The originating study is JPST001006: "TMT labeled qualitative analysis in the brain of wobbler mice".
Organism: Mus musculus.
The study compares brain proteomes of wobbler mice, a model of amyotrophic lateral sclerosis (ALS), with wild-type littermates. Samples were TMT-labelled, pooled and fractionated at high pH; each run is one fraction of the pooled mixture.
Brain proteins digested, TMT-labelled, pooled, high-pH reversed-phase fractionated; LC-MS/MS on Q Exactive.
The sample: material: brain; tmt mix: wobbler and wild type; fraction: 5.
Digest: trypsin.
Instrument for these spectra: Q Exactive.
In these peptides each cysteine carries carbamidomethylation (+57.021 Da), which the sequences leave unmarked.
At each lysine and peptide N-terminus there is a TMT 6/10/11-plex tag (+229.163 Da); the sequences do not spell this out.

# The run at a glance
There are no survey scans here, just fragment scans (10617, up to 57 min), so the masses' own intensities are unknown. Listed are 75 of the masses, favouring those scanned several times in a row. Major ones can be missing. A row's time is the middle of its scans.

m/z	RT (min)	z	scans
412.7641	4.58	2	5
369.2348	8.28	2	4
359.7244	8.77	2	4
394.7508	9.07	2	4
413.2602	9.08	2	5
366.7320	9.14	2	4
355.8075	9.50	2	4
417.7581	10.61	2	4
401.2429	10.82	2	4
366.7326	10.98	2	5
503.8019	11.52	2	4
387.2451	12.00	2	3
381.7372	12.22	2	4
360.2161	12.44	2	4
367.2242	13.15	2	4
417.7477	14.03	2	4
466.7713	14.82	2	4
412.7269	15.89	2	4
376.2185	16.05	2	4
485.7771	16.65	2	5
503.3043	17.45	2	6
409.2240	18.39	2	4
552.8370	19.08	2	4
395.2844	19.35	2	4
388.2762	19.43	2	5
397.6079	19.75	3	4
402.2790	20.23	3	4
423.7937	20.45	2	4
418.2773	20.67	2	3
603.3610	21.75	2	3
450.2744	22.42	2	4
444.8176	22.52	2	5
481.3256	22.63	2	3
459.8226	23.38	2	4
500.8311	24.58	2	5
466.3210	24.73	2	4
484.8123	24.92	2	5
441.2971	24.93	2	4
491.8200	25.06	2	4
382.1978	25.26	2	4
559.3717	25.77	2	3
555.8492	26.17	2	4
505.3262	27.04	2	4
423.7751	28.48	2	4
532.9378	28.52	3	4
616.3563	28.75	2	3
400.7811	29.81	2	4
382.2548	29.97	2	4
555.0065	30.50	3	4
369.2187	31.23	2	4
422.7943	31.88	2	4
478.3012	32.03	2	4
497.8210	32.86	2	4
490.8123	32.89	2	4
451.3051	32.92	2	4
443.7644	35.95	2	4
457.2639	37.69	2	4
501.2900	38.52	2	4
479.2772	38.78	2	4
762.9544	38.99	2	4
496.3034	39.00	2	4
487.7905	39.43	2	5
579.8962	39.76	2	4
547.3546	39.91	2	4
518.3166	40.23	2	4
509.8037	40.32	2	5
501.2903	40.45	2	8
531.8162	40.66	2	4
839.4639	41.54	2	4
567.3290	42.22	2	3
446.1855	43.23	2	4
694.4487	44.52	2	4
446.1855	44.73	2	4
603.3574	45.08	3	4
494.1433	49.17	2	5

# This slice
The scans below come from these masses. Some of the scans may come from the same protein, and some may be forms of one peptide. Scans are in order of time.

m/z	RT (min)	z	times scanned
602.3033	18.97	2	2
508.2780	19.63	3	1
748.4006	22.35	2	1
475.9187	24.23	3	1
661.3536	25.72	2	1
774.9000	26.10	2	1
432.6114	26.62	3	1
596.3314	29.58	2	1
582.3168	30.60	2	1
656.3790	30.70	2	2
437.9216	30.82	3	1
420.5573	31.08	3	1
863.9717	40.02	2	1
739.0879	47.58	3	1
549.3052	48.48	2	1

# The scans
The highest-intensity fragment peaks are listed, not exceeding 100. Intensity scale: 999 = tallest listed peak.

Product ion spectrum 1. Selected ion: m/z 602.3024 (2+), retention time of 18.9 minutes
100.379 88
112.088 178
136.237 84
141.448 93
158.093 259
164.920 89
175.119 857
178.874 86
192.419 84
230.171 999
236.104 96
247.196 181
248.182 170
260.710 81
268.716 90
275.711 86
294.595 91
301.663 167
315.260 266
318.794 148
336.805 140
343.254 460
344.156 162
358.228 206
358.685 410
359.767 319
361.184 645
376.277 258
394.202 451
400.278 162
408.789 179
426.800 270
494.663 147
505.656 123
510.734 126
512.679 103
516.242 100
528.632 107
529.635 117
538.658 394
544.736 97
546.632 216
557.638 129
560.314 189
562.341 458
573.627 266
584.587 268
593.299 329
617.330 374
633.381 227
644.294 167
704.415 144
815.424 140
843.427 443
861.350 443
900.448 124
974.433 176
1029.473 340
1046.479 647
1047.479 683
Potential peptides: {"LGCGPEGER": 0.99}
What each peak is: tag ion at 230.17, y1 at 175.12, y3 at 361.18, b1 at 343.25, b6 at 843.43, y8 at 861.35, b4 at 617.33, b8 at 1029.47, parent-H2O++ at 593.30, a1 at 315.26, y1-NH3 at 158.09, b3 at 560.31, imm(R-NH3) at 112.09, y6 at 644.29, y3-NH3 at 344.16, b2 at 400.28, b7 at 900.45

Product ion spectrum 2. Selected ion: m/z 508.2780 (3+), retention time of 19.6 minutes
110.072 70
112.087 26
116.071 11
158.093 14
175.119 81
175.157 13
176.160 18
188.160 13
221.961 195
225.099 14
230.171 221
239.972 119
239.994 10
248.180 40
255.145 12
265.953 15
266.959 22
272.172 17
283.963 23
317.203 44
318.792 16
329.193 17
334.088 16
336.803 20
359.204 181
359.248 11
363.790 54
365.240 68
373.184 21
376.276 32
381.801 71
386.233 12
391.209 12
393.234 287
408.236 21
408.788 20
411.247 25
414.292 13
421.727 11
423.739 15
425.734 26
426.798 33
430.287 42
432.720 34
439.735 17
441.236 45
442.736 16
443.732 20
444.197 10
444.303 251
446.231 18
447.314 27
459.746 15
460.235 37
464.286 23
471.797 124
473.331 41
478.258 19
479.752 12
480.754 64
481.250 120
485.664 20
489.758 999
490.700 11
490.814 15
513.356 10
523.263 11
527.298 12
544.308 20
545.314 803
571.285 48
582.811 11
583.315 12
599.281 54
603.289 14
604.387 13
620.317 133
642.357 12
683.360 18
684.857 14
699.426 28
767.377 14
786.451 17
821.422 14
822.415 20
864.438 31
Potential peptides: {"SLDPPGRPDSPR": 0.99}
What each peak is: y9++ at 489.76, b3 at 545.31, tag ion at 230.17, y3 at 359.20, int(PPGRPD) at 620.32, y9-NH3++ at 481.25, y1 at 175.12, y9-H2O++ at 480.75, y5 at 571.29, y8++ at 441.24, b1 at 317.20, b2 at 430.29, y8-NH3++ at 432.72, y8-NH3 at 864.44, imm(R-NH3) at 112.09, int(PPGR) at 408.24, y2 at 272.17, y7-NH3 at 767.38, y1-NH3 at 158.09, b3-H2O at 527.30, b9++ 13C at 583.32, y2-NH3 at 255.15, b9++ at 582.81, int(PGRPD) at 523.26

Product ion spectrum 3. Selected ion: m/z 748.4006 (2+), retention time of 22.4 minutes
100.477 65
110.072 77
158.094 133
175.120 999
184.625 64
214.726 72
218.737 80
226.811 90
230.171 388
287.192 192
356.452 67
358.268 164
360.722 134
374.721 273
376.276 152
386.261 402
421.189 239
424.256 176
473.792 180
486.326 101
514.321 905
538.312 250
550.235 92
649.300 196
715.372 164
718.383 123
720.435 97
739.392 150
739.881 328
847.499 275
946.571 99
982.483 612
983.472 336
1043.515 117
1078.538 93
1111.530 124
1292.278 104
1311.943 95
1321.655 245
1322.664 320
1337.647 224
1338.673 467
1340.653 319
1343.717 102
Potential peptides: {"GVQPHVVEMDR": 0.99}
What each peak is: y1 at 175.12, b3 at 514.32, y8 at 982.48, b2 at 386.26, tag ion at 230.17, parent-NH3++ at 739.88, b6 at 847.50, b5++ at 374.72, b8++ at 538.31, y3 at 421.19, y5 at 649.30, b1 at 287.19, b7++ at 473.79, b6++ at 424.26, a2 at 358.27, parent-H2O++ at 739.39, y1-NH3 at 158.09, a3 at 486.33, b7 at 946.57, y4 at 550.24, imm(H) at 110.07

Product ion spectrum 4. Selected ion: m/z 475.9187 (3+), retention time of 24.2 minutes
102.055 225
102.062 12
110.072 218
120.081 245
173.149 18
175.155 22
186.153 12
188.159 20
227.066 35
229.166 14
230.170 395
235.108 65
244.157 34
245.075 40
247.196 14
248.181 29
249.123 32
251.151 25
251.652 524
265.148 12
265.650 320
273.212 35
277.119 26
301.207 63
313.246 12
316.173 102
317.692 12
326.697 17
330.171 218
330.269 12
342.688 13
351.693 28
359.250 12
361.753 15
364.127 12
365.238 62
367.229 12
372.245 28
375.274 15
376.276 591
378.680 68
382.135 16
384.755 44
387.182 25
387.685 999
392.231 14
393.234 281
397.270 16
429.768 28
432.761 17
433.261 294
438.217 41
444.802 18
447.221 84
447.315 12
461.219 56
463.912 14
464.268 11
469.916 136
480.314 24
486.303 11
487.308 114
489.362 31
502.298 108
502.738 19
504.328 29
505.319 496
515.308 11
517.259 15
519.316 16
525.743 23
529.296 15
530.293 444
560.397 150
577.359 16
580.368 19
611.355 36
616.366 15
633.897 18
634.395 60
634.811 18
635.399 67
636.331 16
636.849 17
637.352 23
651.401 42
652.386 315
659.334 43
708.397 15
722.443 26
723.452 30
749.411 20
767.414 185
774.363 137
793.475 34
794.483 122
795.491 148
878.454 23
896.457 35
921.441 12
Potential peptides: {"YHEDFEK": 0.99}
What each peak is: b4++ at 387.69, y1 at 376.28, y2 at 505.32, b2 at 530.29, tag ion at 230.17, b2++ at 265.65, y3 at 652.39, b1 at 393.23, imm(F) at 120.08, imm(E) at 102.06, imm(H) at 110.07, b3++ at 330.17, y4 at 767.41, b4 at 774.36, parent-H2O+++ at 469.92, y2-H2O at 487.31, a2 at 502.30, b4-H2O++ at 378.68, a1 at 365.24, b5++ at 461.22, b3 at 659.33, int(ED) at 245.08, y5 at 896.46, int(ED-H2O) at 227.07, y2-H2O++ at 244.16, int(FE-CO) at 249.12, int(FE) at 277.12, y5-H2O at 878.45, b6++ at 525.74, y3++ at 326.70, int(HED) at 382.14, y6++ at 517.26, y1-NH3 at 359.25, int(HED-H2O) at 364.13, y3-H2O++ at 317.69

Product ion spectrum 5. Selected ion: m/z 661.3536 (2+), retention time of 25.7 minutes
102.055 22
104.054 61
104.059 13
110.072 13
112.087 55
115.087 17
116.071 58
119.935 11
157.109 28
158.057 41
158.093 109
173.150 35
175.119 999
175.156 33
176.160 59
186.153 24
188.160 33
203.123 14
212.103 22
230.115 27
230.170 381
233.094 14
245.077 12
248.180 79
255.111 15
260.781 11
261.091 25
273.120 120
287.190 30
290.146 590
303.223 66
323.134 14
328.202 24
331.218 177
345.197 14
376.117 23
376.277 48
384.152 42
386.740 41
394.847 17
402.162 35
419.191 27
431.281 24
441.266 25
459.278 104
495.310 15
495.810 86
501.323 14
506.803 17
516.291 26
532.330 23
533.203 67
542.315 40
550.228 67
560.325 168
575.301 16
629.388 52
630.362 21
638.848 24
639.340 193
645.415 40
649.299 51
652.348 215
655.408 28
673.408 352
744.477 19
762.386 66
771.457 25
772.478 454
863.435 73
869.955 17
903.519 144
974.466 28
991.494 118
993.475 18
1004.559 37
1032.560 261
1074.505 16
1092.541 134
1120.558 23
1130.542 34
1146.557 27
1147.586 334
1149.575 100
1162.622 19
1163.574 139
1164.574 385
Potential peptides: {"TQTLVMEDR": 0.99}
What each peak is: y1 at 175.12, y2 at 290.15, b5 at 772.48, tag ion at 230.17, b4 at 673.41, b8 at 1147.59, b7 at 1032.56, parent-H2O++ at 652.35, b1 at 331.22, b3 at 560.33, b6 at 903.52, y2-NH3 at 273.12, y8 at 991.49, y1-NH3 at 158.09, b2 at 459.28, y7 at 863.44, y4-NH3 at 533.20, y4 at 550.23, y6 at 762.39, a1 at 303.22, imm(M) at 104.05, imm(R-NH3) at 112.09, y5 at 649.30, b3-H2O at 542.32, a4 at 645.42, y3-NH3 at 402.16, y8-NH3 at 974.47, y1-H2O at 157.11, int(QT) at 230.12, y3 at 419.19, int(ME) at 261.09, b2-H2O at 441.27, a2 at 431.28, a3 at 532.33, int(MED) at 376.12, imm(E) at 102.06, int(QT-H2O) at 212.10, int(ME-CO) at 233.09, int(ED) at 245.08

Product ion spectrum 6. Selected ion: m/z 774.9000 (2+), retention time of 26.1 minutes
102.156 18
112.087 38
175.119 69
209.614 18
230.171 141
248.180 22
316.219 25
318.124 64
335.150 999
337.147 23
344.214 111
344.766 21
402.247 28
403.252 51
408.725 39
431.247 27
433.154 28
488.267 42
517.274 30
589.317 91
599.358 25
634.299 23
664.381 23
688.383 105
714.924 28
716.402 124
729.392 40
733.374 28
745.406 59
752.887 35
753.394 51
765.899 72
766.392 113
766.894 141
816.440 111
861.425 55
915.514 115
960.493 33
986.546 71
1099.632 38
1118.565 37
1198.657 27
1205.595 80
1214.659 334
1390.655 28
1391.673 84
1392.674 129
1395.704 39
Potential peptides: {"NSGTVGAVALDCR": 0.99}
What each peak is: y2 at 335.15, b11 at 1214.66, tag ion at 230.17, parent-NH3++ 13C at 766.89, b8 at 915.51, parent-NH3++ at 766.39, b1 at 344.21, b7 at 816.44, b5 at 688.38, b4 at 589.32, y12 at 1205.60, parent-H2O++ at 765.90, b9 at 986.55, y1 at 175.12, y2-NH3 at 318.12, b6 at 745.41, y8 at 861.43, a2 at 403.25, b3 at 488.27, b10 at 1099.63, imm(R-NH3) at 112.09, y11 at 1118.57, y9 at 960.49, y6 at 733.37, y3-NH3 at 433.15, b2 at 431.25, a1 at 316.22, y5 at 634.30

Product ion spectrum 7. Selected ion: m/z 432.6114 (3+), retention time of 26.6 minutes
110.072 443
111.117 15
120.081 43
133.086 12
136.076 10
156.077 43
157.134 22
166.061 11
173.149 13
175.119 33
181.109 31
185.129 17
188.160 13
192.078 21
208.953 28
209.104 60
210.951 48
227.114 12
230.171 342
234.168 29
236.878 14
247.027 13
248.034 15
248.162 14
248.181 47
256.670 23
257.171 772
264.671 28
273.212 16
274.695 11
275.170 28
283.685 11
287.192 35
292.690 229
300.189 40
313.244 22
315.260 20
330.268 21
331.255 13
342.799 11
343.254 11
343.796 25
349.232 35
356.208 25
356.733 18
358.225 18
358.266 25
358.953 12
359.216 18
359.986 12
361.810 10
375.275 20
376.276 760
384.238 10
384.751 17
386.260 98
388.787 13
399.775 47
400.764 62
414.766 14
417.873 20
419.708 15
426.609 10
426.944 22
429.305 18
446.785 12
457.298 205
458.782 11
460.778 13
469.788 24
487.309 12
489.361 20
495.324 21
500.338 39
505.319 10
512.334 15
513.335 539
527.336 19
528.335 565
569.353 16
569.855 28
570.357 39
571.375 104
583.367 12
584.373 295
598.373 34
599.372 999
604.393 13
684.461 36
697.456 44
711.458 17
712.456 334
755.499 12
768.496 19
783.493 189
Potential peptides: {"GVAAALAHK": 0.99}
What each peak is: b5 at 599.37, y2++ at 257.17, y1 at 376.28, b4 at 528.34, y2 at 513.34, imm(H) at 110.07, tag ion at 230.17, b6 at 712.46, y3 at 584.37, y3++ at 292.69, b3 at 457.30, b7 at 783.49, a5 at 571.38, b2 at 386.26, int(AH) at 209.10, y4 at 697.46, a4 at 500.34, a6 at 684.46, b1 at 287.19, y4++ at 349.23, int(AH-CO) at 181.11, a2 at 358.27, int(AL-CO) at 157.13, y2-H2O at 495.32, y5 at 768.50, a3 at 429.31, y5++ at 384.75, int(AL) at 185.13, b8++ at 460.78, a7 at 755.50, y8++ at 505.32, parent-H2O+++ at 426.61

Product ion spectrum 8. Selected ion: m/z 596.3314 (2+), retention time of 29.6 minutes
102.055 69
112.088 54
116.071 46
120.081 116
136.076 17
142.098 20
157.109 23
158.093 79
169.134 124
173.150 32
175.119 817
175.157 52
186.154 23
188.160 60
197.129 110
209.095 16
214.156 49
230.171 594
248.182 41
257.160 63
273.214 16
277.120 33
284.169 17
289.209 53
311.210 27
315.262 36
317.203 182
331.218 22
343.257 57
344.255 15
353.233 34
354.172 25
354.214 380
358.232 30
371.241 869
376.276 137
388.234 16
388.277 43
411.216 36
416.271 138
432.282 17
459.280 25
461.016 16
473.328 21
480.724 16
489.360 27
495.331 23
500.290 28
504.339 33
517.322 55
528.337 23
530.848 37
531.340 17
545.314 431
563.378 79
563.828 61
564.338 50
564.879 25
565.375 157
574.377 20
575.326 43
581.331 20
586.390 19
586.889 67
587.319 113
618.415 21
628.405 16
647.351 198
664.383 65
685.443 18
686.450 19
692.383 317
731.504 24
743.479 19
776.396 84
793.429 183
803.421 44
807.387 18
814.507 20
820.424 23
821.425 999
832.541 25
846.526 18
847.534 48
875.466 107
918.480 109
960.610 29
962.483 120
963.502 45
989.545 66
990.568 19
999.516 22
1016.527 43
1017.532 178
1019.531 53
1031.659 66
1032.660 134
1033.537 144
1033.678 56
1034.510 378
Potential peptides: {"SVEFEPVR": 0.99}
What each peak is: b5 at 821.43, y3 at 371.24, y1 at 175.12, tag ion at 230.17, b3 at 545.31, y3-NH3 at 354.21, b4 at 692.38, y5 at 647.35, a5 at 793.43, b1 at 317.20, b2 at 416.27, int(PV-CO) at 169.13, imm(F) at 120.08, int(PV) at 197.13, b6 at 918.48, y7 at 875.47, y6 at 776.40, y1-NH3 at 158.09, imm(E) at 102.06, a4 at 664.38, y2-NH3 at 257.16, a3 at 517.32, imm(R-NH3) at 112.09, a1 at 289.21, b5-H2O at 803.42, a2 at 388.28, y3-H2O at 353.23, int(EF) at 277.12, y1-H2O at 157.11

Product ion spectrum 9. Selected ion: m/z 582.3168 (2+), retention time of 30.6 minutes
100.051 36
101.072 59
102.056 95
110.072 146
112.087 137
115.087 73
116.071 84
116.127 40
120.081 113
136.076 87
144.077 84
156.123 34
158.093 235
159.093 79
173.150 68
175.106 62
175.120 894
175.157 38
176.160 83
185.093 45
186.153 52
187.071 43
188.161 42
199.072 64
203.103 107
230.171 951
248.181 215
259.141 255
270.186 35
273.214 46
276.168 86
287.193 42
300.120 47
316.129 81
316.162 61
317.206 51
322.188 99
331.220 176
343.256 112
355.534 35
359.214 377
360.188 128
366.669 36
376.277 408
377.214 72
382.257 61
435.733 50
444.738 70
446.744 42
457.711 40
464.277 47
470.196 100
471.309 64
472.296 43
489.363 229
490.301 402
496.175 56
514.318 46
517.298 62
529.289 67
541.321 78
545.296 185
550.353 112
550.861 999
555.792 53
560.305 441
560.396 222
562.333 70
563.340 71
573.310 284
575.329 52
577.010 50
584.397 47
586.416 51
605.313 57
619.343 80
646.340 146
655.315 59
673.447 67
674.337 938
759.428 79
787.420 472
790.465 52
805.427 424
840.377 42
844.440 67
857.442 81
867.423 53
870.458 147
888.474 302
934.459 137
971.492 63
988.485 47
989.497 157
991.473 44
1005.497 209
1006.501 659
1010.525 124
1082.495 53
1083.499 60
Potential peptides: {"EWEITTR": 0.99}
What each peak is: tag ion at 230.17, b3 at 674.34, y1 at 175.12, b4 at 787.42, y6 at 805.43, y4 at 490.30, b1 at 359.21, b5 at 888.47, parent-H2O++ at 573.31, y2-NH3 at 259.14, y1-NH3 at 158.09, b2 at 545.30, a1 at 331.22, b5-H2O at 870.46, a3 at 646.34, imm(R-NH3) at 112.09, y3-NH3 at 360.19, int(TT) at 203.10, imm(E) at 102.06, y2 at 276.17, int(WE) at 316.13, y5 at 619.34, a4 at 759.43, imm(W) at 159.09, y3 at 377.21, a2 at 517.30, int(TT-H2O) at 185.09, y4-H2O at 472.30

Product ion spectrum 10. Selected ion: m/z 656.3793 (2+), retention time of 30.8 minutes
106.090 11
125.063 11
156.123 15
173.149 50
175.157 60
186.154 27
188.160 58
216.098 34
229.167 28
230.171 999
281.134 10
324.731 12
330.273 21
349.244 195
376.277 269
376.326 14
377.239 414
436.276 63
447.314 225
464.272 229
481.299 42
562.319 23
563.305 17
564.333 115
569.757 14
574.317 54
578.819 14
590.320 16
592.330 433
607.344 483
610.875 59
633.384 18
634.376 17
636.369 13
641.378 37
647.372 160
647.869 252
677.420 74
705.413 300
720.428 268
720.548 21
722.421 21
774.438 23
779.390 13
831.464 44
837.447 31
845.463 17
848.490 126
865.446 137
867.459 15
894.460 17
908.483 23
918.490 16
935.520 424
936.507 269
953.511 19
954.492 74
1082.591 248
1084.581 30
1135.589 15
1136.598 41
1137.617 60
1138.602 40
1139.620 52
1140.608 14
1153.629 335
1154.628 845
Potential peptides: {"FSQICAK": 0.99}
What each peak is: tag ion at 230.17, y3 at 607.34, b3 at 592.33, y6 at 935.52, b1 at 377.24, b4 at 705.41, y1 at 376.28, y4 at 720.43, parent-NH3++ at 647.87, b2 at 464.27, y2 at 447.31, a1 at 349.24, parent-H2O++ at 647.37, b5 at 865.45, y5 at 848.49, a3 at 564.33, a4 at 677.42, a2 at 436.28, b3-H2O at 574.32, y5-NH3 at 831.46, int(SQ) at 216.10, a5 at 837.45, y6-NH3 at 918.49, y3-NH3 at 590.32

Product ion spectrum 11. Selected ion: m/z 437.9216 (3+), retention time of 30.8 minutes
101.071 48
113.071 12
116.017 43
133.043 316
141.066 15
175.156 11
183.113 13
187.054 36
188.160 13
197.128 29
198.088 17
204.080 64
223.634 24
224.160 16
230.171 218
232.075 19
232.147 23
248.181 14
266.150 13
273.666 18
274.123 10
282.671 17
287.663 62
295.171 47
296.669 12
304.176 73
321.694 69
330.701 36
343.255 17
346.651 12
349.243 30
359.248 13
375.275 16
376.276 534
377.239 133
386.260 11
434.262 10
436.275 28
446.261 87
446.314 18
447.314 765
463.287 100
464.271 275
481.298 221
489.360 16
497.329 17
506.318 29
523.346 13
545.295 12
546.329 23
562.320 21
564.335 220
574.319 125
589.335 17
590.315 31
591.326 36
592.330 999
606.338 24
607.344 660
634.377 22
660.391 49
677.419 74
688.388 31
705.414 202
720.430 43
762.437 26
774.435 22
The same neutral mass as scan 10, at another charge and at about the same time. Recurring here: that scan's b1, b2, b3, b4, y1, y2, y3 and y4.
Potential peptides: {"FSQICAK": 0.99}
What each peak is: b3 at 592.33, y2 at 447.31, y3 at 607.34, y1 at 376.28, imm(C(cam)) at 133.04, b2 at 464.27, a3 at 564.34, tag ion at 230.17, b4 at 705.41, b1 at 377.24, b3-H2O at 574.32, b2-H2O at 446.26, a4 at 677.42, y3++ at 304.18, int(CA-CO) at 204.08, imm(Q) at 101.07, y4 at 720.43, b4-NH3 at 688.39, y3-NH3 at 590.32, a1 at 349.24, a2 at 436.28, int(CA) at 232.08, y3-H2O at 589.34, y2++ at 224.16, y1-NH3 at 359.25, int(IC) at 274.12

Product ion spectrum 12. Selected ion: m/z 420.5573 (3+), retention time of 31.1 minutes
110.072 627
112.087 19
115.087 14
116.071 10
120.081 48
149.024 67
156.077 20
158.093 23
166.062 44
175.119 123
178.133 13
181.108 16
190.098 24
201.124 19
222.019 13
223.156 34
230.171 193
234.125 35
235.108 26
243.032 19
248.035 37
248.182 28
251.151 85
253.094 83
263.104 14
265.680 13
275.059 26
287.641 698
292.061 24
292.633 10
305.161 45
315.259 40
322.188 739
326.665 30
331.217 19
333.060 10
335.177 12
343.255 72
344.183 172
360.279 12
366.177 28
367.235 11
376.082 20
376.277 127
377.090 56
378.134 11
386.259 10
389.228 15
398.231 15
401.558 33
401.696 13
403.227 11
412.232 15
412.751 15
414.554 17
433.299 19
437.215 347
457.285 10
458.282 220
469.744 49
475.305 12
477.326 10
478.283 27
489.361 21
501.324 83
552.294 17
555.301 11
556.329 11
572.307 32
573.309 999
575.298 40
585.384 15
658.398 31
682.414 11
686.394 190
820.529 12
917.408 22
Potential peptides: {"IDDLHDFR": 0.99}
What each peak is: b3 at 573.31, y2 at 322.19, y4++ at 287.64, imm(H) at 110.07, y3 at 437.22, b2 at 458.28, tag ion at 230.17, b4 at 686.39, y5++ at 344.18, y1 at 175.12, int(LH) at 251.15, int(HD) at 253.09, b1 at 343.26, b6++ at 469.74, imm(F) at 120.08, y2-NH3 at 305.16, a1 at 315.26, int(LH-CO) at 223.16, a4 at 658.40, int(DLH) at 366.18, int(DF-CO) at 235.11, y1-NH3 at 158.09, y7 at 917.41, imm(R-NH3) at 112.09, parent-H2O+++ at 414.55, b5++ at 412.23, int(DF) at 263.10, y6++ at 401.70, y5-H2O++ at 335.18, b3-H2O at 555.30, b5-H2O++ at 403.23

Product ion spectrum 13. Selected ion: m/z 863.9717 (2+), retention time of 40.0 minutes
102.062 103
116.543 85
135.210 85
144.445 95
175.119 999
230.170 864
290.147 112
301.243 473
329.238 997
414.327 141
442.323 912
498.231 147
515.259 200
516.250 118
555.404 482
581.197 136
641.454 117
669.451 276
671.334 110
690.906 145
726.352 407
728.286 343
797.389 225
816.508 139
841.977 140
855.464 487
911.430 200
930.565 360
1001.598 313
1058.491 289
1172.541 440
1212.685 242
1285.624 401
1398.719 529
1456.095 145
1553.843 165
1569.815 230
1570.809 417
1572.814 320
Potential peptides: {"VLINFNAPNPQDR": 0.99}
What each peak is: y1 at 175.12, b1 at 329.24, b2 at 442.32, tag ion at 230.17, y12 at 1398.72, parent-NH3++ at 855.46, b3 at 555.40, a1 at 301.24, y10 at 1172.54, y6 at 726.35, y11 at 1285.62, b6 at 930.57, b7 at 1001.60, y9 at 1058.49, b4 at 669.45, b9 at 1212.69, y7 at 797.39, y8 at 911.43, y4 at 515.26, y4-NH3 at 498.23, a2 at 414.33, b5 at 816.51, a4 at 641.45, y2 at 290.15

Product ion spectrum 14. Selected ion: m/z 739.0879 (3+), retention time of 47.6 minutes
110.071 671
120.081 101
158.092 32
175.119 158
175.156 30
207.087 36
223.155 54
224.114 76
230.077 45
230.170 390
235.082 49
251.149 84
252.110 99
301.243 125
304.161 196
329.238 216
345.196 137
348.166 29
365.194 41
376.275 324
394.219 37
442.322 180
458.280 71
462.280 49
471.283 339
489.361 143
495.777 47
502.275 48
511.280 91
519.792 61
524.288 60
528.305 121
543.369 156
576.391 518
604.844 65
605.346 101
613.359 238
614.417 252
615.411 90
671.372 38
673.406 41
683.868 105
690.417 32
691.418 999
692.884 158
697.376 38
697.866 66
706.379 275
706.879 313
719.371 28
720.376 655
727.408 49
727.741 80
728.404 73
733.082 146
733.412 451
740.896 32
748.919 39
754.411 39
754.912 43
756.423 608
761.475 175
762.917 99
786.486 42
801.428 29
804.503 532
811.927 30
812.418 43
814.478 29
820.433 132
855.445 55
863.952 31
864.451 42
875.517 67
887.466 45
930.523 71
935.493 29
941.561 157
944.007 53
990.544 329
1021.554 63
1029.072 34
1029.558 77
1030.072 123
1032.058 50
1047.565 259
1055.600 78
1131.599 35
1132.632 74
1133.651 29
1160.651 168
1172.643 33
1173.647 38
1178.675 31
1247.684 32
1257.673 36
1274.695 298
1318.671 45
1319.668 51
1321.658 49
Potential peptides: {"VITAFNDGLNHLDSLK": 0.99}
What each peak is: y4 at 691.42, imm(H) at 110.07, y5 at 804.50, y3 at 576.39, parent-NH3+++ at 733.41, tag ion at 230.17, y6++ at 471.28, b7 at 990.54, y1 at 376.28, b11++ 13C at 706.88, b10 at 1274.70, b11++ at 706.38, b8 at 1047.57, y9++ at 613.36, b1 at 329.24, b2 at 442.32, b5 at 761.48, b9 at 1160.65, y6 at 941.56, b3 at 543.37, parent-H2O+++ at 733.08, y2 at 489.36, b13++ at 820.43, a1 at 301.24, y7++ at 528.31, imm(F) at 120.08, b12++ at 762.92, int(NH) at 252.11, int(HL) at 251.15, y7 at 1055.60, b8-H2O at 1029.56, int(NH-CO) at 224.11, b6 at 875.52, b11-NH3++ at 697.87, y9-NH3++ at 604.84, y7-NH3++ at 519.79, b14-NH3++ at 855.45, int(HL-CO) at 223.16, y15++ at 944.01, y6-H2O++ at 462.28, y14++ at 887.47, int(ND) at 230.08, b12-NH3++ 13C at 754.91, y5-H2O at 786.49, b14++ 13C at 864.45, y4-H2O at 673.41, int(LNH) at 365.19, b12-NH3++ at 754.41, b11-H2O++ at 697.38, b10-NH3 at 1257.67, b14++ at 863.95, b13-NH3++ at 811.93, y15-NH3++ at 935.49, y12++ at 801.43
Apparently also in the isolation window: DLFDPIIEER (2+), giving y1 at 175.12, y2 at 304.16, b2 at 458.28, b3 at 605.35, b4 at 720.38, y6 at 756.42, y9 at 1131.60, b8 at 1172.64

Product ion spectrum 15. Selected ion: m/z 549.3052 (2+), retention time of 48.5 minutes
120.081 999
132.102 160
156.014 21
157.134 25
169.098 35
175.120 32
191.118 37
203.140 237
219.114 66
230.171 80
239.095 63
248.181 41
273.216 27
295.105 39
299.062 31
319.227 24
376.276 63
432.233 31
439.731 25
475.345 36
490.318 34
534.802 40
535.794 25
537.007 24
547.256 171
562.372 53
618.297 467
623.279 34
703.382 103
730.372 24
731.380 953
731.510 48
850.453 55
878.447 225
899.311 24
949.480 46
Potential peptides: none found

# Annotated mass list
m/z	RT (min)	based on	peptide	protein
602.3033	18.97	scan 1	LGCGPEGER	Prkca (or a close relative)
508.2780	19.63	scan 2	SLDPPGRPDSPR	Gpr158
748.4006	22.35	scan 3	GVQPHVVEMDR	Nebl
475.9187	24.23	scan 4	YHEDFEK	Nebl
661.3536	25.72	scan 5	TQTLVMEDR	Gpr158
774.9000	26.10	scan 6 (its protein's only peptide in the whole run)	NSGTVGAVALDCR	Asrgl1 (rests on one peptide)
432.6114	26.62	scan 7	GVAAALAHK	Hbb-bs
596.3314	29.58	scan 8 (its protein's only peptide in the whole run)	SVEFEPVR	Slc30a3 (rests on one peptide)
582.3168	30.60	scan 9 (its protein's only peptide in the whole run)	EWEITTR	Oxr1 (or a close relative) (rests on one peptide)
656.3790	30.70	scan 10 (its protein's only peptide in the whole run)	FSQICAK	Atp5f1e (rests on one peptide)
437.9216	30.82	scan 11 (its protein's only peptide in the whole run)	FSQICAK	Atp5f1e (rests on one peptide)
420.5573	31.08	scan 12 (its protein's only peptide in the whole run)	IDDLHDFR	Homer2 (rests on one peptide)
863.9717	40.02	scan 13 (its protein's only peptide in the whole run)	VLINFNAPNPQDR	Iqsec1 (rests on one peptide)
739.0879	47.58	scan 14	VITAFNDGLNHLDSLK	Hbb-bs
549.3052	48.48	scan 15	no label	-

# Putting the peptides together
- Scans 2 and 5: 2 peptides of Metabotropic glycine receptor (Gpr158, Q8C419). These scans cover residues 25-36 and 920-928 of its 1200 residues.
- Scans 3 and 4: 2 peptides of LIM zinc-binding domain-containing Nebulette (Nebl, Q9DC07). These scans cover residues 122-128 and 160-170 of its 270 residues.
- Scans 7 and 14: 2 peptides of Beta-globin (Hbb-bs, A8DUK4). These scans cover residues 68-83 and 137-145 of its 147 residues.